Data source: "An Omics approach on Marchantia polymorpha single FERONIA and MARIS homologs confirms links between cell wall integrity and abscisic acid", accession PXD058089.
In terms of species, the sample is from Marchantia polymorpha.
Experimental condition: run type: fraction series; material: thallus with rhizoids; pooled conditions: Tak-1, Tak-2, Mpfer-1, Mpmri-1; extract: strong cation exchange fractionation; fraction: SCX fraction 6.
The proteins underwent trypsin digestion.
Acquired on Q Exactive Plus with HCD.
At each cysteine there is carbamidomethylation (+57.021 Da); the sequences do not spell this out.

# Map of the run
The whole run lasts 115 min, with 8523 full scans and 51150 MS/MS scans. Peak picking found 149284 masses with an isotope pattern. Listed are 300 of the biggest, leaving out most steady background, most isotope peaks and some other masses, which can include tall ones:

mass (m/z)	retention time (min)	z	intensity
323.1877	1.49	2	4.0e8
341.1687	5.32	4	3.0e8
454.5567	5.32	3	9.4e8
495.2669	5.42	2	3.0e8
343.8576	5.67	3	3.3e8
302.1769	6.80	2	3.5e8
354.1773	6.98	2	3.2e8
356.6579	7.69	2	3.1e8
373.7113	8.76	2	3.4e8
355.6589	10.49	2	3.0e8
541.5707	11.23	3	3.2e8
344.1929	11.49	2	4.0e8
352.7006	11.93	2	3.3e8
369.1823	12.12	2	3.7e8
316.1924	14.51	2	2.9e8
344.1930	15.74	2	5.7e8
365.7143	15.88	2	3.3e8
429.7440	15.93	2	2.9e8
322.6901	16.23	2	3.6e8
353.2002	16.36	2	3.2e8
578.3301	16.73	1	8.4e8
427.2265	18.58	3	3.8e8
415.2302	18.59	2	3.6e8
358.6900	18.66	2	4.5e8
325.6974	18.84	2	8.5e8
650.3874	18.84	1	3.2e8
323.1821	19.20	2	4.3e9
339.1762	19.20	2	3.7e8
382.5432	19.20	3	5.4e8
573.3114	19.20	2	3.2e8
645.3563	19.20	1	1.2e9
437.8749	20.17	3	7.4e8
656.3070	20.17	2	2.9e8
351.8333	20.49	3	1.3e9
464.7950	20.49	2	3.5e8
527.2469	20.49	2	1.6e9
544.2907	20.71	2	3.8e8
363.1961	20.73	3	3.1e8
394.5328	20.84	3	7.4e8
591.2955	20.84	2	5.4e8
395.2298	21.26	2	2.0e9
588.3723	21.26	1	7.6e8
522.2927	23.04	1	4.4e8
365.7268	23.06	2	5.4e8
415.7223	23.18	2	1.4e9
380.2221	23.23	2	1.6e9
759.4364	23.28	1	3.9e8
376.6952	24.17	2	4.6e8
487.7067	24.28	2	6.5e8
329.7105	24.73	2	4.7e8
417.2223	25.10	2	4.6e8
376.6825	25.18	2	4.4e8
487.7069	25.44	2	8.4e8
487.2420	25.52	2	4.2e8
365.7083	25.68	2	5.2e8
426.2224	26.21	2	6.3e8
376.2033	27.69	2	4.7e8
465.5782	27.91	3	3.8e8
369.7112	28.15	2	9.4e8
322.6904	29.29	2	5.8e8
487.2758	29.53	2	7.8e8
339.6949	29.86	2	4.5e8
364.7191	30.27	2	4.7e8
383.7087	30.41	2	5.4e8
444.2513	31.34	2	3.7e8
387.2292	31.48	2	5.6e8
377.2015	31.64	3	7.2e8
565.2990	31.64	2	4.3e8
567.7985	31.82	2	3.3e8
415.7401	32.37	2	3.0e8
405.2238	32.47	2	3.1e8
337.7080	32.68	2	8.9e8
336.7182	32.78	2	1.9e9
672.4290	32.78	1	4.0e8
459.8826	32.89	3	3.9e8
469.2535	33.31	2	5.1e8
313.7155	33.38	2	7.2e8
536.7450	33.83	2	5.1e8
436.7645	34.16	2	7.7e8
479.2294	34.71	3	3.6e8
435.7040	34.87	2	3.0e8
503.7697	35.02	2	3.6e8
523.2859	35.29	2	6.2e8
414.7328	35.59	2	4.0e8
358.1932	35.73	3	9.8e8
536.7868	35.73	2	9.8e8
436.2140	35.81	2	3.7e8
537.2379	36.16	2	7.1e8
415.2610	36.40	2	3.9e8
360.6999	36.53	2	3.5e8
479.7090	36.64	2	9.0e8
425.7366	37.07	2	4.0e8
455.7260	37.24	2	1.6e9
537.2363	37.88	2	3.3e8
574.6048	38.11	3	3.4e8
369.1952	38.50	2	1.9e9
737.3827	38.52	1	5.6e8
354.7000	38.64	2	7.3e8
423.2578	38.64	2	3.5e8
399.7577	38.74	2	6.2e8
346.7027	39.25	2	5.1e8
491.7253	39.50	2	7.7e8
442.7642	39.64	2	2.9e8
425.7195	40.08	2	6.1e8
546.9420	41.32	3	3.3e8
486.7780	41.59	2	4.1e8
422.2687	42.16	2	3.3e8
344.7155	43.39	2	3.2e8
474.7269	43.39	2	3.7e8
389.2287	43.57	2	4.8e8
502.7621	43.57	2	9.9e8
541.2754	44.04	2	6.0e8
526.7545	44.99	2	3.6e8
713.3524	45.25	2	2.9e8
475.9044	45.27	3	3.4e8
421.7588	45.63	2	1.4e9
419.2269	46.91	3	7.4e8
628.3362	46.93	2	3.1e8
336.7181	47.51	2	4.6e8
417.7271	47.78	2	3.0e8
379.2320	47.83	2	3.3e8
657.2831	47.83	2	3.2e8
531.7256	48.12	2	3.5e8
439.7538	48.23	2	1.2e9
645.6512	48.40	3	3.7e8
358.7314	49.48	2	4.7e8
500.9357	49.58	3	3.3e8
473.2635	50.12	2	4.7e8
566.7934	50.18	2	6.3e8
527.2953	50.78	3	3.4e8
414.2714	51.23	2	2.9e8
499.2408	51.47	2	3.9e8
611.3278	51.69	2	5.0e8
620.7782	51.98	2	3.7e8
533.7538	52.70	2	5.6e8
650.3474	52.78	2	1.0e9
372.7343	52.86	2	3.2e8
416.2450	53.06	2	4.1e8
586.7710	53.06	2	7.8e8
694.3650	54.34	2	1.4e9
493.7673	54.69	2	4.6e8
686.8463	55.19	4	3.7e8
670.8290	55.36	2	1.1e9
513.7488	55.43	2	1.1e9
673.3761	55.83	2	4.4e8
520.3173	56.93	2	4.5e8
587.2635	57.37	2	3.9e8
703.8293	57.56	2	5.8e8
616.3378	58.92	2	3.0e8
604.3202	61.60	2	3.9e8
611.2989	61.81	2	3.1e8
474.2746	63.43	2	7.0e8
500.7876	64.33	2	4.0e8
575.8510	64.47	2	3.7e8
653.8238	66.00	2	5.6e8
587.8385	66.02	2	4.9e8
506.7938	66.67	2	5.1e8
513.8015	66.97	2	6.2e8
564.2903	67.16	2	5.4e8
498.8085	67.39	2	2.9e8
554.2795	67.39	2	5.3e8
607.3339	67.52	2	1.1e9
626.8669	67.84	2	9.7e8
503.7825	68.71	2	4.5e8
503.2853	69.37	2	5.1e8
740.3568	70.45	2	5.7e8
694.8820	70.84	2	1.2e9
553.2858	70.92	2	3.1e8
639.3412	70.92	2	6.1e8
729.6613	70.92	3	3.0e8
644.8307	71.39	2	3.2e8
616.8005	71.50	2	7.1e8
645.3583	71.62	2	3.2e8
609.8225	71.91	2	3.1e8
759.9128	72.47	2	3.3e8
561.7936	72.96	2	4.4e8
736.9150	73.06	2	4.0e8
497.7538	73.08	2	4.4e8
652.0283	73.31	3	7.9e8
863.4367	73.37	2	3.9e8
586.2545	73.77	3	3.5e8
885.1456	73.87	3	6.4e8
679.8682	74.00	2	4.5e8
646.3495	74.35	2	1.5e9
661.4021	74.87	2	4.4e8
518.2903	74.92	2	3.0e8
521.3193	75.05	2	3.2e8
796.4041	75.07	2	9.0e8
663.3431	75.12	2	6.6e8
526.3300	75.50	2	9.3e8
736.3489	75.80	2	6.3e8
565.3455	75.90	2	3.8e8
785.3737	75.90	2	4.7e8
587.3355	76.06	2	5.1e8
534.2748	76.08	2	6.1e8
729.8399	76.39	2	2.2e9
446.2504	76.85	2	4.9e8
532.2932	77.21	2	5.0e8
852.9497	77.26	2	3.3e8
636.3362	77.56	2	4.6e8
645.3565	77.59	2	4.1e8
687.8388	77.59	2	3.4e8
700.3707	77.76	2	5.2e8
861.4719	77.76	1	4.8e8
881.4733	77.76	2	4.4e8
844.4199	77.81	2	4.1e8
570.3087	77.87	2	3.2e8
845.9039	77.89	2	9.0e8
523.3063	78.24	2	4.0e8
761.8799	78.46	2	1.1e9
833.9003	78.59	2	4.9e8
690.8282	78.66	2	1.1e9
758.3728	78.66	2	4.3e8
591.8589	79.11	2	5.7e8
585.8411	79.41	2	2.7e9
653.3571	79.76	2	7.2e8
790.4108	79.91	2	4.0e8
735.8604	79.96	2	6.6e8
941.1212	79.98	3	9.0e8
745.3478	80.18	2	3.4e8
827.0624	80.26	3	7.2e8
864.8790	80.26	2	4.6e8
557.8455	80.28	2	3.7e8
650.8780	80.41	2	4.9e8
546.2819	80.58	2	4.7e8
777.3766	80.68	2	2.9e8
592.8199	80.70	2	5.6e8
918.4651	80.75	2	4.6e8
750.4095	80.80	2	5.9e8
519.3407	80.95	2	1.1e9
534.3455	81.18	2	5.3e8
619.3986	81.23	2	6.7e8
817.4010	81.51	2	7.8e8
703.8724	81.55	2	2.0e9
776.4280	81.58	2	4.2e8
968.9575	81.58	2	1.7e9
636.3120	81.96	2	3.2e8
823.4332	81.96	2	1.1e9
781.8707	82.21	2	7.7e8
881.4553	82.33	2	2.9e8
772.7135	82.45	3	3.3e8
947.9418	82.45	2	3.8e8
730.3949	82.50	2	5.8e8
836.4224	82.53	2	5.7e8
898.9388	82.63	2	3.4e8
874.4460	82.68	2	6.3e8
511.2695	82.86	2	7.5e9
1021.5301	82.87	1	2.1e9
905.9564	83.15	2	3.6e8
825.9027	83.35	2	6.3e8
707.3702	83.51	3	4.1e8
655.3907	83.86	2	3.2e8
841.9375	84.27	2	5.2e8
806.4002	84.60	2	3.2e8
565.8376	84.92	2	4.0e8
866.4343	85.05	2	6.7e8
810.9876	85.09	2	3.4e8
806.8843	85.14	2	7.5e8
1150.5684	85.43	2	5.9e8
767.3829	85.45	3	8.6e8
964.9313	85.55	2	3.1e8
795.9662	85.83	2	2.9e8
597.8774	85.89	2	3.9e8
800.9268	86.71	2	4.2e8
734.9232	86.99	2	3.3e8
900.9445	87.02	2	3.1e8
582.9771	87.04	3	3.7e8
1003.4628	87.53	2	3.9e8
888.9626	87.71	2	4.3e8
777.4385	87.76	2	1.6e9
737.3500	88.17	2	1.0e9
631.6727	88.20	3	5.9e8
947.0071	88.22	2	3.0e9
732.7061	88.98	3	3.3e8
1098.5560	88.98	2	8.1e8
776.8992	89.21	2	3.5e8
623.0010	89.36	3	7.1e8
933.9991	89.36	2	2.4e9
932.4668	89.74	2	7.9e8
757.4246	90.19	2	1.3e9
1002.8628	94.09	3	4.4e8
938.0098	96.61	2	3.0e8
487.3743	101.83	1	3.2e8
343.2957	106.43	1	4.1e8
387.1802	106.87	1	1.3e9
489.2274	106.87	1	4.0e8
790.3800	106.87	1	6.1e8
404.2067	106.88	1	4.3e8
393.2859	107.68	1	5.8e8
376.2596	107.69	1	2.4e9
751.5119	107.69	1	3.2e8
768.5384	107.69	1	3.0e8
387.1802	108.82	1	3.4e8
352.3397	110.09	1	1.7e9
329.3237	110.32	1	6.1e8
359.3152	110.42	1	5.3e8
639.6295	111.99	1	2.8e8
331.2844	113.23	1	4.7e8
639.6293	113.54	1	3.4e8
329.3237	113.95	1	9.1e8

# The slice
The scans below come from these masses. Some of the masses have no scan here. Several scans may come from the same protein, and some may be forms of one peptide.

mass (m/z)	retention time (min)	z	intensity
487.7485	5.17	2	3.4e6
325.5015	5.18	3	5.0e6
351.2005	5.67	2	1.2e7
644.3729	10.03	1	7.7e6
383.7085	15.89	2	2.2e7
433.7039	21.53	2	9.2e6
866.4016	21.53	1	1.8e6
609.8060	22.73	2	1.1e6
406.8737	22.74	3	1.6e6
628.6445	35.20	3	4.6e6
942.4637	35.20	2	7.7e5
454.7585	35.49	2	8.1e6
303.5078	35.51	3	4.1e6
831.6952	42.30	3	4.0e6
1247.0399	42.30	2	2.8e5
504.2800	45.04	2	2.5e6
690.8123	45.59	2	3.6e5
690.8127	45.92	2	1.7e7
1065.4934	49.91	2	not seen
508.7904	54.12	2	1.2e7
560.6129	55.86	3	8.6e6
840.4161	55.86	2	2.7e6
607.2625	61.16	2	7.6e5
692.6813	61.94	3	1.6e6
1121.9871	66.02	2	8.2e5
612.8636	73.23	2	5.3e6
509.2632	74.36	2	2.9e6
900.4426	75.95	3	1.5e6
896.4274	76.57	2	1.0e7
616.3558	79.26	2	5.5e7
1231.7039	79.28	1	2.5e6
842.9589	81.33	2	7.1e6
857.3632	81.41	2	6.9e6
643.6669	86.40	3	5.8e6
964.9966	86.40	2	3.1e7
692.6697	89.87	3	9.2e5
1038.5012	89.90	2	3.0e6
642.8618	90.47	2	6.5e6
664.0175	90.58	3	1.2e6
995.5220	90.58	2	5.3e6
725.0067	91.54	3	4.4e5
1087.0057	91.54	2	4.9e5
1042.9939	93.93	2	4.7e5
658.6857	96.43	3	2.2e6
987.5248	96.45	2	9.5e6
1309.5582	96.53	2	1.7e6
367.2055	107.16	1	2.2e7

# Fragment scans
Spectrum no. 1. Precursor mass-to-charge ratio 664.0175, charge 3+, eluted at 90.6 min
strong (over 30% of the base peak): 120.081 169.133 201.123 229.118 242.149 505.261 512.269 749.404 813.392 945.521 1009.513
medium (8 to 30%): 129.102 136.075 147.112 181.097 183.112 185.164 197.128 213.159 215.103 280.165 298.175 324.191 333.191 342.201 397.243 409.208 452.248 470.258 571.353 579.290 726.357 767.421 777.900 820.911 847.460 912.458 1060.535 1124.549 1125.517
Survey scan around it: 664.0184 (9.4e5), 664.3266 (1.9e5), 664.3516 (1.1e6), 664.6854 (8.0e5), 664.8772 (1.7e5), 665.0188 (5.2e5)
First choice: EVIQPTVVDPVSFM[+15.9949]VWK
Confidence in the match: firm
From: methylenetetrahydrofolate reductase (NADH) (AXG93_544s1010, A0A176VGK9)
Fragment ions: 147.112: y(1), 333.191: y(2), 579.290: y(4), 726.357: y(5), 813.392: y(6), 912.458: y(7), 1009.513: y(8), 505.261: y(8)^2, 1124.549: y(9), 229.118: b(2), 342.201: b(3), 470.258: b(4), 767.421: b(7), 129.102: y(1)-H2O, 945.521: y(8)-CH4SO, 1060.535: y(9)-CH4SO, 324.191: b(3)-H2O, 452.248: b(4)-H2O, 201.123: a(2), 169.133: internal-PV-CO, 185.164: internal-VI-CO, 197.128: internal-PV, 213.159: internal-VI, 215.103: internal-VD, 242.149: internal-IQ, 280.165: internal-PTV-H2O, 298.175: internal-PTV, 397.243: internal-PTVV, 512.269: internal-PTVVD, 120.081: imm F

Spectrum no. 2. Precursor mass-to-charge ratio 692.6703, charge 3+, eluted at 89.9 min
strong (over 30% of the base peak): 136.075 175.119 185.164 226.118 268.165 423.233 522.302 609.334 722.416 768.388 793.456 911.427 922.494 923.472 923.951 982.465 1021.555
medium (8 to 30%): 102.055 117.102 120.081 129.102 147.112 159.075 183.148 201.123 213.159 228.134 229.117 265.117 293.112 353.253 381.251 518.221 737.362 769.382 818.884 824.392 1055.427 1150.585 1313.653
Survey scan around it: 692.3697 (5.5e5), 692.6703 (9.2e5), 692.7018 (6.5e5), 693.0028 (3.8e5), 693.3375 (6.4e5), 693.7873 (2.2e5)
First choice: EYASSPQYEVEALSVFTR
Confidence in the match: firm
From: EF-hand domain-containing protein (AXG93_4461s1300, A0A176WRB5)
Fragment ions: 175.119: y(1), 423.233: y(3), 522.302: y(4), 609.334: y(5), 722.416: y(6), 793.456: y(7), 922.494: y(8), 1021.555: y(9), 293.112: b(2), 1055.427: b(9), 102.055: a(1), 265.117: a(2), 159.075: internal-AS, 201.123: internal-LS, 226.118: internal-PQ, 229.117: internal-EV, 518.221: internal-PQYE, 120.081: imm F, 136.075: imm Y

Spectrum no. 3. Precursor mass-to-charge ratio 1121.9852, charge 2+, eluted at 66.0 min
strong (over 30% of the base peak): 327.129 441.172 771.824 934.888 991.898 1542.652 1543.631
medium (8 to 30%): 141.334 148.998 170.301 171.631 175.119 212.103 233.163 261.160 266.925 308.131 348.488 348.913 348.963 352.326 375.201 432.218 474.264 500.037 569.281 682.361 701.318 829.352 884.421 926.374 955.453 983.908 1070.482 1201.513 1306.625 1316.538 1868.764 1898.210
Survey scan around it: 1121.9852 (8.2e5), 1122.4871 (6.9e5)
First choice: IFNPNDPEDMDASDLHQER
Confidence in the match: firm
From: RIN4 pathogenic type III effector avirulence factor Avr cleavage site domain-containing protein (AXG93_4689s1490, A0A176WMZ1)
Fragment ions: 175.119: y(1), 432.218: y(3), 569.281: y(4), 682.361: y(5), 884.421: y(7), 955.453: y(8), 1070.482: y(9), 1201.513: y(10), 1316.538: y(11), 1542.652: y(13), 771.824: y(13)^2, 829.352: y(14)^2, 1868.764: y(16), 934.888: y(16)^2, 991.898: y(17)^2, 261.160: b(2), 375.201: b(3), 701.318: b(6), 926.374: y(16)-NH3^2, 233.163: a(2), 212.103: internal-NP, 327.129: internal-PND, 441.172: internal-NPND

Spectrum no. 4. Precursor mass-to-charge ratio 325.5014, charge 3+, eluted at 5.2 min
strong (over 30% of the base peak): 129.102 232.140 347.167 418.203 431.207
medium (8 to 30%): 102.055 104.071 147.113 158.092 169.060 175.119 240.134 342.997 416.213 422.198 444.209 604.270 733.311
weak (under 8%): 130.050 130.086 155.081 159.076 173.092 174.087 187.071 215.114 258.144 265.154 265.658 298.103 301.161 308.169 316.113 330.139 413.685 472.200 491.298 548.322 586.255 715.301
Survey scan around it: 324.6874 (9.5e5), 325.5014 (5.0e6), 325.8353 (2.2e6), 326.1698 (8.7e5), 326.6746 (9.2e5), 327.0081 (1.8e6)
First choice: IKEGEAN[+0.9840]GR
Confidence in the match: firm
From: methylenetetrahydrofolate reductase (NADH) (AXG93_544s1010, A0A176VGK9)
Fragment ions: 175.119: y(1), 232.140: y(2), 347.167: y(3), 174.087: y(3)^2, 418.203: y(4), 604.270: y(6), 733.311: y(7), 431.207: y(8)^2, 158.092: y(1)-NH3, 215.114: y(2)-NH3, 330.139: y(3)-NH3, 586.255: y(6)-H2O, 715.301: y(7)-H2O, 422.198: y(8)-H2O^2, 159.076: internal-EG-CO, 169.060: internal-EG-H2O, 187.071: internal-EG, 240.134: internal-KE-H2O, 258.144: internal-KE, 298.103: internal-EGE-H2O, 316.113: internal-EGE, 444.209: internal-KEGE, 102.055: imm E

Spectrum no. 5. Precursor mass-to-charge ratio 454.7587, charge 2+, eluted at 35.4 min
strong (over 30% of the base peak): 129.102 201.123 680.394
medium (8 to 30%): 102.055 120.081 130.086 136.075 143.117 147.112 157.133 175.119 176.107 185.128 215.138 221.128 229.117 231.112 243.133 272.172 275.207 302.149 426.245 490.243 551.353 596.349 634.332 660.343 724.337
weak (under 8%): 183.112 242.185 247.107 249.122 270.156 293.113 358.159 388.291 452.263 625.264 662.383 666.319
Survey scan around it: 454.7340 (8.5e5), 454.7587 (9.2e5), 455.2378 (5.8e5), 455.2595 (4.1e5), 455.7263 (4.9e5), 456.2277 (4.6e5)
First choice: DLEYLKK
Confidence in the match: firm
From: methylenetetrahydrofolate reductase (NADH) (AXG93_544s1010, A0A176VGK9)
Fragment ions: 147.112: y(1), 275.207: y(2), 388.291: y(3), 551.353: y(4), 680.394: y(5), 229.117: b(2), 358.159: b(3), 129.102: y(1)-H2O, 130.086: y(1)-NH3, 662.383: y(5)-H2O, 201.123: a(2), 215.138: internal-LE-CO, 242.185: internal-LK, 243.133: internal-LE, 293.113: internal-EY, 102.055: imm E, 136.075: imm Y

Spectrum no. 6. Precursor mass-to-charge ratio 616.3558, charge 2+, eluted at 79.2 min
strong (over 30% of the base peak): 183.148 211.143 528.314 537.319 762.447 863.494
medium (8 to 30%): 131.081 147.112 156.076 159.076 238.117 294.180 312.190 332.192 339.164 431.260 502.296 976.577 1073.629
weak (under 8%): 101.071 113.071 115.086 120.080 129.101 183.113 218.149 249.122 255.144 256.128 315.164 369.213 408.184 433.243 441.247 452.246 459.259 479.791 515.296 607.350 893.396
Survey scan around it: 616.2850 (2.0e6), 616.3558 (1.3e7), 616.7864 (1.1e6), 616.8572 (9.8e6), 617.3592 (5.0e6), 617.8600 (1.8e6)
First choice: GTPLTFIAVNAK
Confidence in the match: firm
From: methylenetetrahydrofolate reductase (NADH) (AXG93_544s1010, A0A176VGK9)
Fragment ions: 147.112: y(1), 218.149: y(2), 332.192: y(3), 431.260: y(4), 502.296: y(5), 762.447: y(7), 863.494: y(8), 976.577: y(9), 1073.629: y(10), 537.319: y(10)^2, 159.076: b(2), 256.128: b(3), 369.213: b(4), 129.101: y(1)-H2O, 315.164: y(3)-NH3, 479.791: y(9)-H2O^2, 528.314: y(10)-H2O^2, 238.117: b(3)-H2O, 452.246: b(5)-H2O, 131.081: a(2), 607.350: precursor-H2O^2, 183.148: internal-PL-CO, 211.143: internal-PL, 249.122: internal-TF, 294.180: internal-TPL-H2O, 312.190: internal-TPL, 433.243: internal-TFIA, 459.259: internal-PLTF, 120.080: imm F

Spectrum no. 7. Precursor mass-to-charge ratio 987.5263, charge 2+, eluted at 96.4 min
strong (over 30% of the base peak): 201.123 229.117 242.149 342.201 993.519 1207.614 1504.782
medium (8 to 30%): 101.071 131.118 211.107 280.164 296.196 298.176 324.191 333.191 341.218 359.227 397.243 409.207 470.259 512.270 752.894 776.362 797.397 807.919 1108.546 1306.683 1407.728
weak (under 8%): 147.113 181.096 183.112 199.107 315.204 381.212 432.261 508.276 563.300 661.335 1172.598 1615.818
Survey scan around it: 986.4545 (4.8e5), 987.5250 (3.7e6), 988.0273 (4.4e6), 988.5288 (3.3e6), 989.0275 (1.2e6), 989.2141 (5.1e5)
Compared with scan 1, this peptide measures about 15.99 Da lighter. The peaks in common include that scan's b(2), b(3), b(4), y(1) and y(2). Moved by the same mass: scan 1's y(4) to 563.300, y(6) to 797.397, y(8) to 993.519, y(9) to 1108.546.
First choice: EVIQPTVVDPVSFMVWK
Confidence in the match: firm
From: methylenetetrahydrofolate reductase (NADH) (AXG93_544s1010, A0A176VGK9)
Fragment ions: 147.113: y(1), 333.191: y(2), 432.261: y(3), 563.300: y(4), 797.397: y(6), 993.519: y(8), 1108.546: y(9), 1207.614: y(10), 1306.683: y(11), 1407.728: y(12), 1504.782: y(13), 752.894: y(13)^2, 229.117: b(2), 342.201: b(3), 470.259: b(4), 1615.818: y(14)-NH3, 807.919: y(14)-H2O^2, 211.107: b(2)-H2O, 324.191: b(3)-H2O, 201.123: a(2), 181.096: internal-PT-H2O, 199.107: internal-PT, 242.149: internal-IQ, 280.164: internal-PTV-H2O, 298.176: internal-PTV, 341.218: internal-VIQ, 397.243: internal-PTVV, 512.270: internal-PTVVD, 661.335: internal-PVSFMV, 101.071: imm Q

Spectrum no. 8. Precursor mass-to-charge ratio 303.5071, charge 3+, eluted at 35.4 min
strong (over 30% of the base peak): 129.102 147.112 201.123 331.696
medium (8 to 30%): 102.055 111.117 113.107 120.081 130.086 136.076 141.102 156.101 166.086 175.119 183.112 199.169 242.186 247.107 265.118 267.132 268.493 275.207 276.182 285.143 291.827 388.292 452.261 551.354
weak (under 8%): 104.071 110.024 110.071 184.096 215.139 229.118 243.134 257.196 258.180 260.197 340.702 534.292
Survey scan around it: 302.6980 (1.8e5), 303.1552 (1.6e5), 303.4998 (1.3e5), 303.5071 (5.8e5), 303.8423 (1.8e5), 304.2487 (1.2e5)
Same neutral mass as scan 5, at another charge and at about the same time. Recurring here: that scan's b(2), y(1), y(2), y(3) and y(4).
First choice: DLEYLKK
Confidence in the match: firm
From: methylenetetrahydrofolate reductase (NADH) (AXG93_544s1010, A0A176VGK9)
Fragment ions: 147.112: y(1), 275.207: y(2), 388.292: y(3), 551.354: y(4), 276.182: y(4)^2, 340.702: y(5)^2, 229.118: b(2), 129.102: y(1)-H2O, 130.086: y(1)-NH3, 257.196: y(2)-H2O, 258.180: y(2)-NH3, 331.696: y(5)-H2O^2, 201.123: a(2), 215.139: internal-LE-CO, 242.186: internal-LK, 243.134: internal-LE, 534.292: internal-EYLK, 102.055: imm E, 136.076: imm Y

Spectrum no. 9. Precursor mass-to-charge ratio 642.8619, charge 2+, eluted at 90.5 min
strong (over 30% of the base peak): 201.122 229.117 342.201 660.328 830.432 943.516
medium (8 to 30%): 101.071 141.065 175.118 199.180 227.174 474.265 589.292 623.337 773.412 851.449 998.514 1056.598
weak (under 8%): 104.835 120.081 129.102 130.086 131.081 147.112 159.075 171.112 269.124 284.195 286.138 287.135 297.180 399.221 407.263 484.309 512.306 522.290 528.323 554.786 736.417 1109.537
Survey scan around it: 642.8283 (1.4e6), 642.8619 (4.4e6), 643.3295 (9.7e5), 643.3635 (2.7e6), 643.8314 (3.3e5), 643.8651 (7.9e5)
First choice: DILLGLADGLER
Confidence in the match: firm
From: EF-hand domain-containing protein (AXG93_4461s1300, A0A176WRB5)
Fragment ions: 175.118: y(1), 474.265: y(4), 589.292: y(5), 660.328: y(6), 773.412: y(7), 830.432: y(8), 943.516: y(9), 1056.598: y(10), 229.117: b(2), 342.201: b(3), 512.306: b(5), 287.135: y(2)-NH3, 201.122: a(2), 484.309: a(5), 171.112: internal-LG, 199.180: internal-IL-CO, 227.174: internal-IL, 284.195: internal-LLG, 286.138: internal-DGL
Apparently also in the isolation window: GTQFDITDFLK, 2+, precursor 642.83. Ions: 147.112: y(1), 159.075: b(2), 407.263: y(3), 522.290: y(4), 623.337: y(5), 736.417: y(6), 851.449: y(7), 998.514: y(8)

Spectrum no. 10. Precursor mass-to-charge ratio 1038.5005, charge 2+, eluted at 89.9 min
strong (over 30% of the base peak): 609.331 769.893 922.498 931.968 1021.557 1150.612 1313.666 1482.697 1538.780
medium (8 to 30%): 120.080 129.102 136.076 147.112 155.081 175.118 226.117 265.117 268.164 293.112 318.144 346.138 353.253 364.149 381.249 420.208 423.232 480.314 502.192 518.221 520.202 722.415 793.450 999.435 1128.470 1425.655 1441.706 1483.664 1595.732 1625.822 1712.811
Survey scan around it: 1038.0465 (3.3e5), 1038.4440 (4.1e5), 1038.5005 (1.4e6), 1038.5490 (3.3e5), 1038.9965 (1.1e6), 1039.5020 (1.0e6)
The same neutral mass as scan 2, in a different charge state and at about the same time. Recurring here: scan 2's b(2), y(1), y(3), y(5), y(6), y(7), y(8) and y(9).
First choice: EYASSPQYEVEALSVFTR
Confidence in the match: firm
From: EF-hand domain-containing protein (AXG93_4461s1300, A0A176WRB5)
Fragment ions: 175.118: y(1), 423.232: y(3), 609.331: y(5), 722.415: y(6), 793.450: y(7), 922.498: y(8), 1021.557: y(9), 1150.612: y(10), 1313.666: y(11), 1538.780: y(13), 769.893: y(13)^2, 1625.822: y(14), 293.112: b(2), 364.149: b(3), 346.138: b(3)-H2O, 520.202: b(5)-H2O, 265.117: a(2), 226.117: internal-PQ, 518.221: internal-PQYE, 120.080: imm F, 136.076: imm Y

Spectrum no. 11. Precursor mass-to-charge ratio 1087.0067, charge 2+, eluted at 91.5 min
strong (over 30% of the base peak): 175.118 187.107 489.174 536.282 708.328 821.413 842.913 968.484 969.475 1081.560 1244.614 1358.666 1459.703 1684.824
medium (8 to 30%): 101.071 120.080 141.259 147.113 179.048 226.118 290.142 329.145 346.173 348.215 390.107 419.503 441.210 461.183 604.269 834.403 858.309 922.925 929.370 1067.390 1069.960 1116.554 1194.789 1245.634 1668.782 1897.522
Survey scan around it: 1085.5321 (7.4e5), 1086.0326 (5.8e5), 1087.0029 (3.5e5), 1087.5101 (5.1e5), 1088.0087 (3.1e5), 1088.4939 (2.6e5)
First choice: VGGDCPQTNYLFLGDFVDR
Confidence in the match: firm
From: Serine/threonine-protein phosphatase (AXG93_3102s1580, A0A176W9T3)
Fragment ions: 175.118: y(1), 290.142: y(2), 536.282: y(4), 708.328: y(6), 821.413: y(7), 968.484: y(8), 1081.560: y(9), 1244.614: y(10), 1358.666: y(11), 1459.703: y(12), 1684.824: y(14), 842.913: y(14)^2, 922.925: y(15)^2, 329.145: b(4), 489.174: b(5), 929.370: b(9), 834.403: y(14)-NH3^2, 226.118: internal-PQ, 390.107: internal-GGDC, 441.210: internal-PQTN, 604.269: internal-PQTNY, 101.071: imm Q, 120.080: imm F

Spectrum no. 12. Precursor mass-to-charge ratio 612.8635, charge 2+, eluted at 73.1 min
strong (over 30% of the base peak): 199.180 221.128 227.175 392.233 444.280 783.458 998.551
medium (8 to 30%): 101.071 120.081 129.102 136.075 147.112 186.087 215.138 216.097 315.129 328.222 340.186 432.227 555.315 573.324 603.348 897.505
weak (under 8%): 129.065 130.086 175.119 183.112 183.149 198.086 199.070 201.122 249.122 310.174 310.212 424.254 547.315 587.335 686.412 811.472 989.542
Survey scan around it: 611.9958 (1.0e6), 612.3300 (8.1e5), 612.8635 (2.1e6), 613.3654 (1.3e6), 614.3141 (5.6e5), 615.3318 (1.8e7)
First choice: LLTNPIEPSLK
Confidence in the match: firm
From: rhamnogalacturonan endolyase (AXG93_531s1100, A0A176VNZ0)
Fragment ions: 147.112: y(1), 444.280: y(4), 573.324: y(5), 686.412: y(6), 783.458: y(7), 392.233: y(7)^2, 897.505: y(8), 998.551: y(9), 227.175: b(2), 328.222: b(3), 129.102: y(1)-H2O, 130.086: y(1)-NH3, 555.315: y(5)-H2O, 547.315: y(10)-H2O^2, 310.212: b(3)-H2O, 424.254: b(4)-H2O, 199.180: a(2), 183.112: internal-SL-H2O, 198.086: internal-TN-H2O, 201.122: internal-SL, 215.138: internal-LT, 216.097: internal-TN, 340.186: internal-PIE

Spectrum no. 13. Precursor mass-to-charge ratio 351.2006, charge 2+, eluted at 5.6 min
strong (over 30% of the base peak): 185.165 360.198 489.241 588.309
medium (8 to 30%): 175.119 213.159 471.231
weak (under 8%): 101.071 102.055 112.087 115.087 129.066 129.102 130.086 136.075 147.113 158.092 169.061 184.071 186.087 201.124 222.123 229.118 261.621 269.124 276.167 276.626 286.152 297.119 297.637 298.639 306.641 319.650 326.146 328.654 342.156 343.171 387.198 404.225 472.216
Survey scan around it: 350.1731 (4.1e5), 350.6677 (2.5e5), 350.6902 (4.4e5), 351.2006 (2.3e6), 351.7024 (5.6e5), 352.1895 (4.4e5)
First choice: LVGDAAR
Confidence in the match: speculative
Close rivals: LVDAAGR - speculative
Fragment ions, taking the likeliest candidate: 175.119: y(1), 489.241: y(5), 588.309: y(6), 213.159: b(2), 158.092: y(1)-NH3, 471.231: y(5)-H2O, 472.216: y(5)-NH3, 185.165: a(2), 112.087: imm R-NH3

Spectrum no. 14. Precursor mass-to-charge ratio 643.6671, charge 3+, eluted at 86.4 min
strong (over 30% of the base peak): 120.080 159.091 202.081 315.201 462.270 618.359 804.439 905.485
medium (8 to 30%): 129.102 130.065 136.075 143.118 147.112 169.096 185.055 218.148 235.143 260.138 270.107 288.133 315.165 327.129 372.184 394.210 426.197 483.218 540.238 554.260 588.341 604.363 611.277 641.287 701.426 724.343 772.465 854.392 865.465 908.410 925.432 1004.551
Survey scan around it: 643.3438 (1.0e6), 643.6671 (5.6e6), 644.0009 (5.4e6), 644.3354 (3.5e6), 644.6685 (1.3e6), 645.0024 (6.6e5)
First choice: SNIGPGDVNAVTWGVFPAK
Confidence in the match: firm
From: methylenetetrahydrofolate reductase (NADH) (AXG93_544s1010, A0A176VGK9)
Fragment ions: 147.112: y(1), 218.148: y(2), 315.201: y(3), 462.270: y(4), 618.359: y(6), 804.439: y(7), 905.485: y(8), 1004.551: y(9), 202.081: b(2), 315.165: b(3), 372.184: b(4), 641.287: b(7), 854.392: b(9), 925.432: b(10), 129.102: y(1)-H2O, 394.210: y(7)-NH3^2, 185.055: b(2)-NH3, 908.410: b(10)-NH3, 169.096: internal-PA, 260.138: internal-TW-CO, 270.107: internal-PGD, 288.133: internal-TW, 327.129: internal-GPGD, 483.218: internal-PGDVN, 120.080: imm F, 159.091: imm W

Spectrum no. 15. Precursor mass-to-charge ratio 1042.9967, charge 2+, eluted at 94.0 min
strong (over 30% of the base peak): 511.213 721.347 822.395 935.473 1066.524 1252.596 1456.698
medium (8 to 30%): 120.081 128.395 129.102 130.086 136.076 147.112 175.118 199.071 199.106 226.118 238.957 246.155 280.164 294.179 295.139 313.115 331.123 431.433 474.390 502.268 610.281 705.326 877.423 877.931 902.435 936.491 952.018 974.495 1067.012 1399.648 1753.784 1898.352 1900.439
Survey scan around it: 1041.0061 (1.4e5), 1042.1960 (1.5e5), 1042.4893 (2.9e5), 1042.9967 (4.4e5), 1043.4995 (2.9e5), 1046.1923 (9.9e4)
First choice: DTNPTVGFWMITPSNEFK as its M+1 isotope
Confidence in the match: firm
From: rhamnogalacturonan endolyase (AXG93_531s1100, A0A176VNZ0)
Fragment ions: 147.112: y(1), 294.179: y(2), 721.347: y(6), 822.395: y(7), 935.473: y(8), 1066.524: y(9), 1252.596: y(10), 1399.648: y(11), 1456.698: y(12), 877.423: y(15)^2, 331.123: b(3), 129.102: y(1)-H2O, 130.086: y(1)-NH3, 199.071: b(2)-H2O, 313.115: b(3)-H2O, 511.213: b(5)-H2O, 610.281: b(6)-H2O, 199.106: internal-PT, 120.081: imm F, 877.931: y(15)^2 isotope

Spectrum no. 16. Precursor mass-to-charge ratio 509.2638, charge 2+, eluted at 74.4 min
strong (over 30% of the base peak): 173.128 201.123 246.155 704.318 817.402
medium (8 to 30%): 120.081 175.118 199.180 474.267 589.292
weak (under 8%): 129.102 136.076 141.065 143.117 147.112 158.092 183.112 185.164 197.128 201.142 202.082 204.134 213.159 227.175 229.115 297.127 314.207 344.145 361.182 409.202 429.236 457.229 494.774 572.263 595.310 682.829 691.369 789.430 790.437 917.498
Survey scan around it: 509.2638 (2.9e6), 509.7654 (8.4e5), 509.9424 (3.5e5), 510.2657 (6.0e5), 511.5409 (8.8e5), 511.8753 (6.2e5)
First choice: SLLDDIDAR
Confidence in the match: firm
From: Uncharacterized protein (Mp_4g19820, A0AAF6BBR4)
Fragment ions: 175.118: y(1), 246.155: y(2), 361.182: y(3), 474.267: y(4), 589.292: y(5), 704.318: y(6), 817.402: y(7), 409.202: y(7)^2, 201.123: b(2), 314.207: b(3), 429.236: b(4), 158.092: y(1)-NH3, 572.263: y(5)-NH3, 457.229: y(8)-NH3^2, 183.112: b(2)-H2O, 173.128: a(2), 199.180: internal-LL-CO, 227.175: internal-LL, 344.145: internal-LDD

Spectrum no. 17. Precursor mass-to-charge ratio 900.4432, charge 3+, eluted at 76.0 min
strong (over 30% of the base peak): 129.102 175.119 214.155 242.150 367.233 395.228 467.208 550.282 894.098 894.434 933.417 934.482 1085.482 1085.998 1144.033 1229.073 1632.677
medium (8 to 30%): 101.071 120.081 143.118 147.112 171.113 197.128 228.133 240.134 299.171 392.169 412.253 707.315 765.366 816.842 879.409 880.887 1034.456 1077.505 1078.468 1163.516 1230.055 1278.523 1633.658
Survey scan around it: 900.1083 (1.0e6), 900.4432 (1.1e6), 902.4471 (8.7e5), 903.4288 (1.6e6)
First choice: QLGLLGNLEKPAADDETPESENTEK as its M+1 isotope
Confidence in the match: good
From: Uncharacterized protein (Mp_4g19820, A0AAF6BBR4)
Fragment ions: 147.112: y(1), 707.315: y(6), 933.417: y(8), 467.208: y(8)^2, 1034.456: y(9), 1163.516: y(10), 1278.523: y(11), 1632.677: y(15), 816.842: y(15)^2, 880.887: y(16)^2, 1144.033: y(21)^2, 1229.073: y(23)^2, 242.150: b(2), 299.171: b(3), 412.253: b(4), 129.102: y(1)-H2O, 1078.468: y(20)-H2O^2, 395.228: b(4)-NH3, 101.071: a(1), 214.155: a(2), 894.098: precursor-H2O^3, 894.434: precursor-NH3^3, 143.118: internal-LG-CO, 171.113: internal-LG, 228.133: internal-NL, 240.134: internal-PAA

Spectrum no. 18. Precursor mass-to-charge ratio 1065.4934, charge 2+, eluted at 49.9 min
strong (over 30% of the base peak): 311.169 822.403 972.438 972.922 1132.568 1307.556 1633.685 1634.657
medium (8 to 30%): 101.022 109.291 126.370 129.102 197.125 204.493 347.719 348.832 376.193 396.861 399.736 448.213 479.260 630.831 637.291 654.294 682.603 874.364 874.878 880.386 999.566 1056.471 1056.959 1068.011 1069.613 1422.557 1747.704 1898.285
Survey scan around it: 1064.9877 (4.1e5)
First choice: GKPVNPNDPSENPEMFGGSR as its M+1 isotope
Confidence in the match: good
From: RIN4 pathogenic type III effector avirulence factor Avr cleavage site domain-containing protein (AXG93_4689s1490, A0A176WMZ1)
Fragment ions: 376.193: y(4), 654.294: y(6), 880.386: y(8), 1307.556: y(12), 1422.557: y(13), 1633.685: y(15), 1747.704: y(16), 874.364: y(16)^2, 972.438: y(18)^2, 822.403: b(8), 479.260: b(5)-NH3, 1056.471: precursor-NH3^2, 197.125: internal-PV, 311.169: internal-PVN, 637.291: internal-PVNPND

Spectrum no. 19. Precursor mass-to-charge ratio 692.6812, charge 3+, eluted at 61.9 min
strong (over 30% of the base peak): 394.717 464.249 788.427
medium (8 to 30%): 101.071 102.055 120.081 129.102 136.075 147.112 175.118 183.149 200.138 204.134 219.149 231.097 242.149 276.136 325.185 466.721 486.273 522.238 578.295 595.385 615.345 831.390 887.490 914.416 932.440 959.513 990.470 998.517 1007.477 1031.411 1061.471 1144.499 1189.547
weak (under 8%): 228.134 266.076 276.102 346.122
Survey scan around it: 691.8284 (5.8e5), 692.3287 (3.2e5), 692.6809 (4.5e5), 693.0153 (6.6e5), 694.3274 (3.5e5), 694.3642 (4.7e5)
First choice: KM[+15.9949]PITEDTEQVPINPYGK
Confidence in the match: firm
From: NAD(P)-binding domain-containing protein (Mp_1g16010, A0AAF6AQN5)
Fragment ions: 147.112: y(1), 204.134: y(2), 464.249: y(4), 578.295: y(5), 788.427: y(7), 394.717: y(7)^2, 887.490: y(8), 276.136: b(2), 486.273: b(4), 831.390: b(7), 932.440: b(8), 466.721: b(8)^2, 1061.471: b(9), 1189.547: b(10), 129.102: y(1)-H2O, 998.517: y(9)-NH3, 914.416: b(8)-H2O, 522.238: b(9)-H2O^2, 200.138: internal-QV-CO, 228.134: internal-QV, 231.097: internal-TE, 325.185: internal-QVP, 346.122: internal-TED, 101.071: imm Q, 102.055: imm E, 136.075: imm Y

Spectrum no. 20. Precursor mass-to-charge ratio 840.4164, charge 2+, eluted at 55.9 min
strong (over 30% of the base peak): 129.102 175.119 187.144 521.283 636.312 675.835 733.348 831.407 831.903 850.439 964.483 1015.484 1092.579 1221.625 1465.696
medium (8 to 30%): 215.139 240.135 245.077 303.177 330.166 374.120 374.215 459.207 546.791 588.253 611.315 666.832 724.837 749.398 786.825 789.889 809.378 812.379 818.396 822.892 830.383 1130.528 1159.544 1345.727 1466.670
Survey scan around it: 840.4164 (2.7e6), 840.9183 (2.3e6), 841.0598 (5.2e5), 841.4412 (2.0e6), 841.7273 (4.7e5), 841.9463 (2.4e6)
First choice: TIDEEKNTLDFAQR
Confidence in the match: firm
From: Uncharacterized protein (AXG93_2956s1220, A0A176WAU7)
Fragment ions: 175.119: y(1), 303.177: y(2), 374.215: y(3), 521.283: y(4), 636.312: y(5), 749.398: y(6), 850.439: y(7), 964.483: y(8), 1092.579: y(9), 546.791: y(9)^2, 1221.625: y(10), 611.315: y(10)^2, 675.835: y(11)^2, 1465.696: y(12), 733.348: y(12)^2, 789.889: y(13)^2, 215.139: b(2), 330.166: b(3), 459.207: b(4), 588.253: b(5), 830.383: b(7), 1159.544: b(10), 666.832: y(11)-H2O^2, 724.837: y(12)-NH3^2, 812.379: b(7)-H2O, 187.144: a(2), 831.407: precursor-H2O^2, 831.903: precursor-NH3^2, 245.077: internal-DE, 374.120: internal-DEE

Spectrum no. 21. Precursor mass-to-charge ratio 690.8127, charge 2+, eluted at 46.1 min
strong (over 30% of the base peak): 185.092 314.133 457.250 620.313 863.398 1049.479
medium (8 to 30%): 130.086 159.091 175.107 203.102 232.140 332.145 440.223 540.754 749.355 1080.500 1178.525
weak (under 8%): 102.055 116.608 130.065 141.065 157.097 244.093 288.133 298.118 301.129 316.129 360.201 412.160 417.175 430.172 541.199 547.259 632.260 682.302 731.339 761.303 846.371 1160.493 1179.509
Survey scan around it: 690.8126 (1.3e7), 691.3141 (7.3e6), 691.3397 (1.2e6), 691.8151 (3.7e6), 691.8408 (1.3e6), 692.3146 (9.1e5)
First choice: TTEWNEYPQGR
Confidence in the match: firm
From: methylenetetrahydrofolate reductase (NADH) (AXG93_544s1010, A0A176VGK9)
Fragment ions: 232.140: y(2), 360.201: y(3), 457.250: y(4), 620.313: y(5), 749.355: y(6), 863.398: y(7), 1049.479: y(8), 1178.525: y(9), 203.102: b(2), 332.145: b(3), 632.260: b(5), 761.303: b(6), 440.223: y(4)-NH3, 731.339: y(6)-H2O, 846.371: y(7)-NH3, 185.092: b(2)-H2O, 314.133: b(3)-H2O, 175.107: a(2), 682.302: precursor-NH3^2, 244.093: internal-NE, 288.133: internal-EW-CO, 298.118: internal-EW-H2O, 301.129: internal-WN, 316.129: internal-EW, 412.160: internal-EWN-H2O, 417.175: internal-TEW, 430.172: internal-EWN, 102.055: imm E, 159.091: imm W

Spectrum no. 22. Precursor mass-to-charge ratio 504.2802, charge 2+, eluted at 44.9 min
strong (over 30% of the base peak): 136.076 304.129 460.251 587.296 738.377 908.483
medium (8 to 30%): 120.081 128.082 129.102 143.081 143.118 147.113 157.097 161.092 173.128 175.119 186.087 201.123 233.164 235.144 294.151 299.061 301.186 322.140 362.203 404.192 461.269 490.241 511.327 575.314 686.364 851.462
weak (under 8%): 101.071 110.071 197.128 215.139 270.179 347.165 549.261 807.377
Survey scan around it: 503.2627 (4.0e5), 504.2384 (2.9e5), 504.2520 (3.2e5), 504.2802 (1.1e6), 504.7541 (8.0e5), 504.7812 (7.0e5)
First choice: VGIYNVGTGK
Confidence in the match: firm
From: NAD(P)-binding domain-containing protein (Mp_1g16010, A0AAF6AQN5)
Fragment ions: 147.113: y(1), 362.203: y(4), 461.269: y(5), 575.314: y(6), 738.377: y(7), 851.462: y(8), 908.483: y(9), 157.097: b(2), 270.179: b(3), 129.102: a(2), 136.076: imm Y

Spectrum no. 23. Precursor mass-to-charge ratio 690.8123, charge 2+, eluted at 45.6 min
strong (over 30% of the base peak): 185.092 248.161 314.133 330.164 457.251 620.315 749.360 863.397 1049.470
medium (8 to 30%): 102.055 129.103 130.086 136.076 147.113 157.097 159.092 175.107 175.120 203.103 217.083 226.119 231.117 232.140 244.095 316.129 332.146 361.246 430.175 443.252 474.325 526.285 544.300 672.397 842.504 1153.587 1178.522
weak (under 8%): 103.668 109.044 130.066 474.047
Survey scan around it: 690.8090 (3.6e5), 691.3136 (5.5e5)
Same precursor as scan 21. Recurring here: scan 21's b(3), y(2), y(4), y(5), y(6), y(7), y(8) and y(9).
First choice: TTEWNEYPQGR
Confidence in the match: firm
From: methylenetetrahydrofolate reductase (NADH) (AXG93_544s1010, A0A176VGK9)
Fragment ions: 175.120: y(1), 232.140: y(2), 457.251: y(4), 620.315: y(5), 749.360: y(6), 863.397: y(7), 1049.470: y(8), 1178.522: y(9), 203.103: b(2), 332.146: b(3), 185.092: b(2)-H2O, 314.133: b(3)-H2O, 175.107: a(2), 226.119: internal-PQ, 244.095: internal-NE, 316.129: internal-EW, 430.175: internal-EWN, 102.055: imm E, 136.076: imm Y, 159.092: imm W

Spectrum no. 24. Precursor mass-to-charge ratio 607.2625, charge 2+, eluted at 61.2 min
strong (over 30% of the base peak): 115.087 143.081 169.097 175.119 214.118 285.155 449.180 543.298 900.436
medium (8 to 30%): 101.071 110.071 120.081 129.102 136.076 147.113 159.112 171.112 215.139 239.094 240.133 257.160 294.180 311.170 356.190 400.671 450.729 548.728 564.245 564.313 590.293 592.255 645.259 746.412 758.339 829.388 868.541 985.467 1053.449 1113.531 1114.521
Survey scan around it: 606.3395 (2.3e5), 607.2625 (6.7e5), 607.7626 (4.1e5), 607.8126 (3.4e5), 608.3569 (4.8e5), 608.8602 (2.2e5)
First choice: unidentified

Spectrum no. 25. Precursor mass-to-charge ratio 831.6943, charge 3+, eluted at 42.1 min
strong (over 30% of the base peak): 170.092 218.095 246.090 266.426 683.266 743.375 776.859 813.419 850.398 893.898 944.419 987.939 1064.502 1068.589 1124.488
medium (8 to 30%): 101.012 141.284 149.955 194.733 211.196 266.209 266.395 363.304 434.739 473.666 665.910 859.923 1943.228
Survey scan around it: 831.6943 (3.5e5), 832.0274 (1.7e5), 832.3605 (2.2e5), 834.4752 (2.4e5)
First choice: NMDSASTSFSADQSPSHPTGNQAR
Confidence in the match: good
From: RIN4 pathogenic type III effector avirulence factor Avr cleavage site domain-containing protein (AXG93_4689s1490, A0A176WMZ1)
Fragment ions: 743.375: y(7), 1064.502: y(10), 776.859: y(15)^2, 850.398: y(16)^2, 893.898: y(17)^2, 944.419: y(18)^2, 987.939: y(19)^2, 1124.488: y(22)^2, 246.090: b(2), 218.095: a(2)

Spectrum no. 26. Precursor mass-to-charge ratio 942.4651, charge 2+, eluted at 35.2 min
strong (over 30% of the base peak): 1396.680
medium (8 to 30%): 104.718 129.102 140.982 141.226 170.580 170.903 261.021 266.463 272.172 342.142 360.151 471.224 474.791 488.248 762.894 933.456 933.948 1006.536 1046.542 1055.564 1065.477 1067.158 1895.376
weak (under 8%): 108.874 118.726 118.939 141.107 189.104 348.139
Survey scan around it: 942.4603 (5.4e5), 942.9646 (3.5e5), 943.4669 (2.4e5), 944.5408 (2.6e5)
First choice: TGNSKPEDSAQNGAAALPR
Confidence in the match: tentative
From: RIN4 pathogenic type III effector avirulence factor Avr cleavage site domain-containing protein (AXG93_4689s1490, A0A176WMZ1), if the peptide is right
Fragment ions: 272.172: y(2), 1055.564: y(11), 1396.680: y(14), 762.894: y(15)^2, 360.151: b(4), 488.248: b(5), 342.142: b(4)-H2O, 471.224: b(5)-NH3, 933.456: precursor-H2O^2, 933.948: precursor-NH3^2

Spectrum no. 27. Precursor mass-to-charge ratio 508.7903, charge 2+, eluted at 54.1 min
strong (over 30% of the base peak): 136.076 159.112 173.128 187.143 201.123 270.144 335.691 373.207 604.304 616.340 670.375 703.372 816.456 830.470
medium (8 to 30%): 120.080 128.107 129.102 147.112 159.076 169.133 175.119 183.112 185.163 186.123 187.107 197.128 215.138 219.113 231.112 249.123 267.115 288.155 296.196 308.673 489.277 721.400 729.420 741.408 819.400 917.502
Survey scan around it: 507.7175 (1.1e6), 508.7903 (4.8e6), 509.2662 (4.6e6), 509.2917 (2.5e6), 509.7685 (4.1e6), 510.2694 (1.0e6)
First choice: VTIVDNLSR
Confidence in the match: firm
From: NAD(P)-binding domain-containing protein (Mp_1g16010, A0AAF6AQN5)
Fragment ions: 175.119: y(1), 489.277: y(4), 604.304: y(5), 703.372: y(6), 816.456: y(7), 917.502: y(8), 201.123: b(2), 183.112: b(2)-H2O, 296.196: b(3)-H2O, 173.128: a(2)

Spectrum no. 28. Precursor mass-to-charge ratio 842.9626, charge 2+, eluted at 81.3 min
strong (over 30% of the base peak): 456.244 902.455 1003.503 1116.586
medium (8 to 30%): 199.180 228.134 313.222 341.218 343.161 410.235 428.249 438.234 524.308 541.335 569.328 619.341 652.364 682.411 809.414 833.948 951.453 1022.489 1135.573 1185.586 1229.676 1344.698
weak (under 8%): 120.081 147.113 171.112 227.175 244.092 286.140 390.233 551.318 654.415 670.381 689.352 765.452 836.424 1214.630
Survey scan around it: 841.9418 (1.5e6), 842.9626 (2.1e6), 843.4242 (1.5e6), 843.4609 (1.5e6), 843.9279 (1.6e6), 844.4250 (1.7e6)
First choice: LGGLDLLTPADTQATAK
Confidence in the match: firm
From: SUMO-activating enzyme subunit (AXG93_3384s1190, A0A176WH66)
Fragment ions: 147.113: y(1), 390.233: y(4), 619.341: y(6), 902.455: y(9), 1003.503: y(10), 1116.586: y(11), 1229.676: y(12), 1344.698: y(13), 171.112: b(2), 228.134: b(3), 341.218: b(4), 456.244: b(5), 569.328: b(6), 682.411: b(7), 438.234: b(5)-H2O, 551.318: b(6)-H2O, 765.452: b(8)-H2O, 313.222: a(4), 428.249: a(5), 541.335: a(6), 654.415: a(7), 833.948: precursor-H2O^2, 199.180: internal-LL-CO, 227.175: internal-LL, 286.140: internal-GLD, 343.161: internal-GGLD
Apparently also in the isolation window: NSDTMIADFGESAIGR, 2+, precursor 842.39. Ions: 689.352: y(7), 836.424: y(8), 951.453: y(9), 1022.489: y(10), 1135.573: y(11)

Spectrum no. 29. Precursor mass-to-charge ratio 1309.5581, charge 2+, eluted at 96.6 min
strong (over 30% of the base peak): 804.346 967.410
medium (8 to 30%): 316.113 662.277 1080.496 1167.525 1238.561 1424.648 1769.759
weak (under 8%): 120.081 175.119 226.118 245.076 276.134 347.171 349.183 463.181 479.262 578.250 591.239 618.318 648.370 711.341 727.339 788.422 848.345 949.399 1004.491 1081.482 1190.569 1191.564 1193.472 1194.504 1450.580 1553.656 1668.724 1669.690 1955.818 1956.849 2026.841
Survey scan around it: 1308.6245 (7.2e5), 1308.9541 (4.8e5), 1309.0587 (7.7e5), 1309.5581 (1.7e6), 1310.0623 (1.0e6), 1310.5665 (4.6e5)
First choice: DEAFQAWTDEWASLYPENDSSR as its M+1 isotope
Confidence in the match: firm
From: methylenetetrahydrofolate reductase (NADH) (AXG93_544s1010, A0A176VGK9)
Fragment ions: 175.119: y(1), 349.183: y(3), 578.250: y(5), 804.346: y(7), 967.410: y(8), 1080.496: y(9), 1167.525: y(10), 1238.561: y(11), 1424.648: y(12), 1668.724: y(14), 1769.759: y(15), 1955.818: y(16), 245.076: b(2), 316.113: b(3), 463.181: b(4), 591.239: b(5), 662.277: b(6), 949.399: b(8), 1193.472: b(10), 1450.580: b(12), 276.134: internal-FQ, 347.171: internal-AFQ, 120.081: imm F

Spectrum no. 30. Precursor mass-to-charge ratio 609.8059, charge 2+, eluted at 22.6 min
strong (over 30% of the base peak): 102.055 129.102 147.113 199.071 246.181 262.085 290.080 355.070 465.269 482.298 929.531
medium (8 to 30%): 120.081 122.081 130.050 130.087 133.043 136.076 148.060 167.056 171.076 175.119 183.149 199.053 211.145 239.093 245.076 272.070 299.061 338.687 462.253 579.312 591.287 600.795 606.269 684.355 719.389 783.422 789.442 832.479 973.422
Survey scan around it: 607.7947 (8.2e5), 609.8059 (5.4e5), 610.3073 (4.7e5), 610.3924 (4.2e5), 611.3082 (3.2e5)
First choice: CEPLKESEVK
Confidence in the match: firm
From: Serine/threonine-protein phosphatase (AXG93_3102s1580, A0A176W9T3)
Fragment ions: 147.113: y(1), 246.181: y(2), 462.253: y(4), 719.389: y(6), 832.479: y(7), 929.531: y(8), 465.269: y(8)^2, 290.080: b(2), 973.422: b(8), 129.102: y(1)-H2O, 130.087: y(1)-NH3, 272.070: b(2)-H2O, 133.043: a(1), 262.085: a(2), 600.795: precursor-H2O^2, 183.149: internal-PL-CO, 211.145: internal-PL, 684.355: internal-PLKESE, 102.055: imm E

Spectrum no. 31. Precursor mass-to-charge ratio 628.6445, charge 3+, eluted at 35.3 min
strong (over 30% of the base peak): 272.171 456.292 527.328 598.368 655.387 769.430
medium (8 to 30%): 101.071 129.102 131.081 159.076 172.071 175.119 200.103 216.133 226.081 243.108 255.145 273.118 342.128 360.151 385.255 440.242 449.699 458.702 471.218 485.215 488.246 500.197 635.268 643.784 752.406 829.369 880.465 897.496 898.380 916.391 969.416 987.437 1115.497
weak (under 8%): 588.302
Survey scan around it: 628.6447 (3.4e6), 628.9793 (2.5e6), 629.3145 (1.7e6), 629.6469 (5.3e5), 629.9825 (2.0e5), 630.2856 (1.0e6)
First choice: TGNSKPEDSAQNGAAALPR
Confidence in the match: firm
From: RIN4 pathogenic type III effector avirulence factor Avr cleavage site domain-containing protein (AXG93_4689s1490, A0A176WMZ1)
Fragment ions: 175.119: y(1), 272.171: y(2), 385.255: y(3), 456.292: y(4), 527.328: y(5), 598.368: y(6), 655.387: y(7), 769.430: y(8), 897.496: y(9), 159.076: b(2), 273.118: b(3), 360.151: b(4), 488.246: b(5), 829.369: b(8), 916.391: b(9), 458.702: b(9)^2, 987.437: b(10), 1115.497: b(11), 643.784: b(13)^2, 255.145: y(2)-NH3, 752.406: y(8)-NH3, 880.465: y(9)-NH3, 471.218: b(5)-NH3, 898.380: b(9)-H2O, 449.699: b(9)-H2O^2, 969.416: b(10)-H2O, 485.215: b(10)-H2O^2, 635.268: b(13)-NH3^2, 131.081: a(2), 172.071: internal-GN, 200.103: internal-AQ, 216.133: internal-SK, 243.108: internal-QN, 342.128: internal-PED, 500.197: internal-PEDSA, 101.071: imm Q

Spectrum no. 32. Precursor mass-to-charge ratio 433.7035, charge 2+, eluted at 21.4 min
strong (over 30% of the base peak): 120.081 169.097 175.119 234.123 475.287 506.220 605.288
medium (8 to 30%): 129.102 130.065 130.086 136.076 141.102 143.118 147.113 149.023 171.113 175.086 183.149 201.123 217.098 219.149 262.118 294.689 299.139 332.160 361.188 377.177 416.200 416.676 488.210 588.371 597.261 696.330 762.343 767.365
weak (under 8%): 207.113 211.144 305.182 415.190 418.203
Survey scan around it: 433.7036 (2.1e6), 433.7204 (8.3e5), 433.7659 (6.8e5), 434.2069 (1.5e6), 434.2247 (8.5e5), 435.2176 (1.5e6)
First choice: NFVESDR
Confidence in the match: firm
From: EF-hand domain-containing protein (AXG93_4461s1300, A0A176WRB5)
Fragment ions: 175.119: y(1), 377.177: y(3), 506.220: y(4), 605.288: y(5), 262.118: b(2), 361.188: b(3), 488.210: y(4)-H2O, 234.123: a(2), 120.081: imm F

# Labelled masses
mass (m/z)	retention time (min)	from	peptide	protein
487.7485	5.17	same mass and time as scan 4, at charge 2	IKEGEAN[+0.9840]GR	methylenetetrahydrofolate reductase (NADH) (A0A176VGK9)
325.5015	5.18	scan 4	IKEGEAN[+0.9840]GR	methylenetetrahydrofolate reductase (NADH) (A0A176VGK9)
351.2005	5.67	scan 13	LVGDAAR (only a guess)	-
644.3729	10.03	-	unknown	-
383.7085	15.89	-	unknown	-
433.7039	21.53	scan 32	NFVESDR	EF-hand domain-containing protein (A0A176WRB5)
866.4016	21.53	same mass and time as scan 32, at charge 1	NFVESDR	EF-hand domain-containing protein (A0A176WRB5)
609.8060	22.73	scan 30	CEPLKESEVK	Serine/threonine-protein phosphatase (A0A176W9T3)
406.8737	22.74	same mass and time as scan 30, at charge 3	CEPLKESEVK	Serine/threonine-protein phosphatase (A0A176W9T3)
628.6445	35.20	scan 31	TGNSKPEDSAQNGAAALPR	RIN4 pathogenic type III effector avirulence factor Avr cleavage site domain-containing protein (A0A176WMZ1)
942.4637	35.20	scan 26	TGNSKPEDSAQNGAAALPR (uncertain)	RIN4 pathogenic type III effector avirulence factor Avr cleavage site domain-containing protein (A0A176WMZ1), if the peptide is right
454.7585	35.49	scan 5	DLEYLKK	methylenetetrahydrofolate reductase (NADH) (A0A176VGK9)
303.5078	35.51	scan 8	DLEYLKK	methylenetetrahydrofolate reductase (NADH) (A0A176VGK9)
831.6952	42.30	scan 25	NMDSASTSFSADQSPSHPTGNQAR	RIN4 pathogenic type III effector avirulence factor Avr cleavage site domain-containing protein (A0A176WMZ1)
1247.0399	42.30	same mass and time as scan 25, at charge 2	NMDSASTSFSADQSPSHPTGNQAR	RIN4 pathogenic type III effector avirulence factor Avr cleavage site domain-containing protein (A0A176WMZ1)
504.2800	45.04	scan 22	VGIYNVGTGK	NAD(P)-binding domain-containing protein (A0AAF6AQN5)
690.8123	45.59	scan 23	TTEWNEYPQGR	methylenetetrahydrofolate reductase (NADH) (A0A176VGK9)
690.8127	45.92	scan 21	TTEWNEYPQGR	methylenetetrahydrofolate reductase (NADH) (A0A176VGK9)
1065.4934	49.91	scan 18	GKPVNPNDPSENPEMFGGSR as its M+1 isotope	RIN4 pathogenic type III effector avirulence factor Avr cleavage site domain-containing protein (A0A176WMZ1)
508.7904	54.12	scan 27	VTIVDNLSR	NAD(P)-binding domain-containing protein (A0AAF6AQN5)
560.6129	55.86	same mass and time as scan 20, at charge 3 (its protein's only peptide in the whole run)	TIDEEKNTLDFAQR	Uncharacterized protein (A0A176WAU7) (rests on one peptide)
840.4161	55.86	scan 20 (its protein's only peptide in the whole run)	TIDEEKNTLDFAQR	Uncharacterized protein (A0A176WAU7) (rests on one peptide)
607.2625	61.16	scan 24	unknown	-
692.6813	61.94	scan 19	KM[+15.9949]PITEDTEQVPINPYGK	NAD(P)-binding domain-containing protein (A0AAF6AQN5)
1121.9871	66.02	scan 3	IFNPNDPEDMDASDLHQER	RIN4 pathogenic type III effector avirulence factor Avr cleavage site domain-containing protein (A0A176WMZ1)
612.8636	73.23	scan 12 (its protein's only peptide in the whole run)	LLTNPIEPSLK	rhamnogalacturonan endolyase (A0A176VNZ0) (rests on one peptide)
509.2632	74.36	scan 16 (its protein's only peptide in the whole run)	SLLDDIDAR	Uncharacterized protein (A0AAF6BBR4) (rests on one peptide)
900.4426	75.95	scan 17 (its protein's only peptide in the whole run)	QLGLLGNLEKPAADDETPESENTEK as its M+1 isotope	Uncharacterized protein (A0AAF6BBR4) (rests on one peptide)
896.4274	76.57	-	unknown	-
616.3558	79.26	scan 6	GTPLTFIAVNAK	methylenetetrahydrofolate reductase (NADH) (A0A176VGK9)
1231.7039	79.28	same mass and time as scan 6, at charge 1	GTPLTFIAVNAK	methylenetetrahydrofolate reductase (NADH) (A0A176VGK9)
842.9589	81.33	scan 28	LGGLDLLTPADTQATAK	SUMO-activating enzyme subunit (A0A176WH66)
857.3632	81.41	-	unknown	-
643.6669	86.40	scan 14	SNIGPGDVNAVTWGVFPAK	methylenetetrahydrofolate reductase (NADH) (A0A176VGK9)
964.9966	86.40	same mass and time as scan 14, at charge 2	SNIGPGDVNAVTWGVFPAK	methylenetetrahydrofolate reductase (NADH) (A0A176VGK9)
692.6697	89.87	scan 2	EYASSPQYEVEALSVFTR	EF-hand domain-containing protein (A0A176WRB5)
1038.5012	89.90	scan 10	EYASSPQYEVEALSVFTR	EF-hand domain-containing protein (A0A176WRB5)
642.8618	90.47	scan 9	DILLGLADGLER	EF-hand domain-containing protein (A0A176WRB5)
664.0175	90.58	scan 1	EVIQPTVVDPVSFM[+15.9949]VWK	methylenetetrahydrofolate reductase (NADH) (A0A176VGK9)
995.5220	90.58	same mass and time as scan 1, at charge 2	EVIQPTVVDPVSFM[+15.9949]VWK	methylenetetrahydrofolate reductase (NADH) (A0A176VGK9)
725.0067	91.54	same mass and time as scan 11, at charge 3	VGGDCPQTNYLFLGDFVDR	Serine/threonine-protein phosphatase (A0A176W9T3)
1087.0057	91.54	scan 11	VGGDCPQTNYLFLGDFVDR	Serine/threonine-protein phosphatase (A0A176W9T3)
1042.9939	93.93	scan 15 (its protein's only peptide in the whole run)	DTNPTVGFWMITPSNEFK as its M+1 isotope	rhamnogalacturonan endolyase (A0A176VNZ0) (rests on one peptide)
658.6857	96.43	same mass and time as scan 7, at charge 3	EVIQPTVVDPVSFMVWK	methylenetetrahydrofolate reductase (NADH) (A0A176VGK9)
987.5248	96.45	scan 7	EVIQPTVVDPVSFMVWK	methylenetetrahydrofolate reductase (NADH) (A0A176VGK9)
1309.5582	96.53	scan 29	DEAFQAWTDEWASLYPENDSSR as its M+1 isotope	methylenetetrahydrofolate reductase (NADH) (A0A176VGK9)
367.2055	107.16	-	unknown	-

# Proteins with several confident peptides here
- Scans 1, 4, 5, 6, 7, 8, 14, 21, 23 and 29: 7 peptides of methylenetetrahydrofolate reductase (NADH) (AXG93_544s1010, A0A176VGK9). These scans cover residues 7-15, 175-181, 343-353, 488-499 and 504-561 of its 592 residues.
- Scans 2, 9, 10 and 32: 3 peptides of EF-hand domain-containing protein (AXG93_4461s1300, A0A176WRB5). These scans cover residues 13-19, 95-106 and 121-138 of its 341 residues.
- Scans 3, 18, 25 and 31: 4 peptides of RIN4 pathogenic type III effector avirulence factor Avr cleavage site domain-containing protein (AXG93_4689s1490, A0A176WMZ1). These scans cover residues 33-52, 62-80, 156-179 and 221-239 of its 425 residues. Scan 26 may belong here too.
- Scans 11 and 30: 2 peptides of Serine/threonine-protein phosphatase (AXG93_3102s1580, A0A176W9T3). These scans cover residues 14-23 and 65-83 of its 253 residues.
- Scans 12 and 15: 2 peptides of rhamnogalacturonan endolyase (AXG93_531s1100, A0A176VNZ0). These scans cover residues 179-189 and 214-231 of its 770 residues.
- Scans 16 and 17: 2 peptides of Uncharacterized protein (Mp_4g19820, A0AAF6BBR4). These scans cover residues 978-1002 and 1261-1269 of its 1336 residues.
- Scans 19, 22 and 27: 3 peptides of NAD(P)-binding domain-containing protein (Mp_1g16010, A0AAF6AQN5). These scans cover residues 101-109, 209-226 and 332-341 of its 421 residues.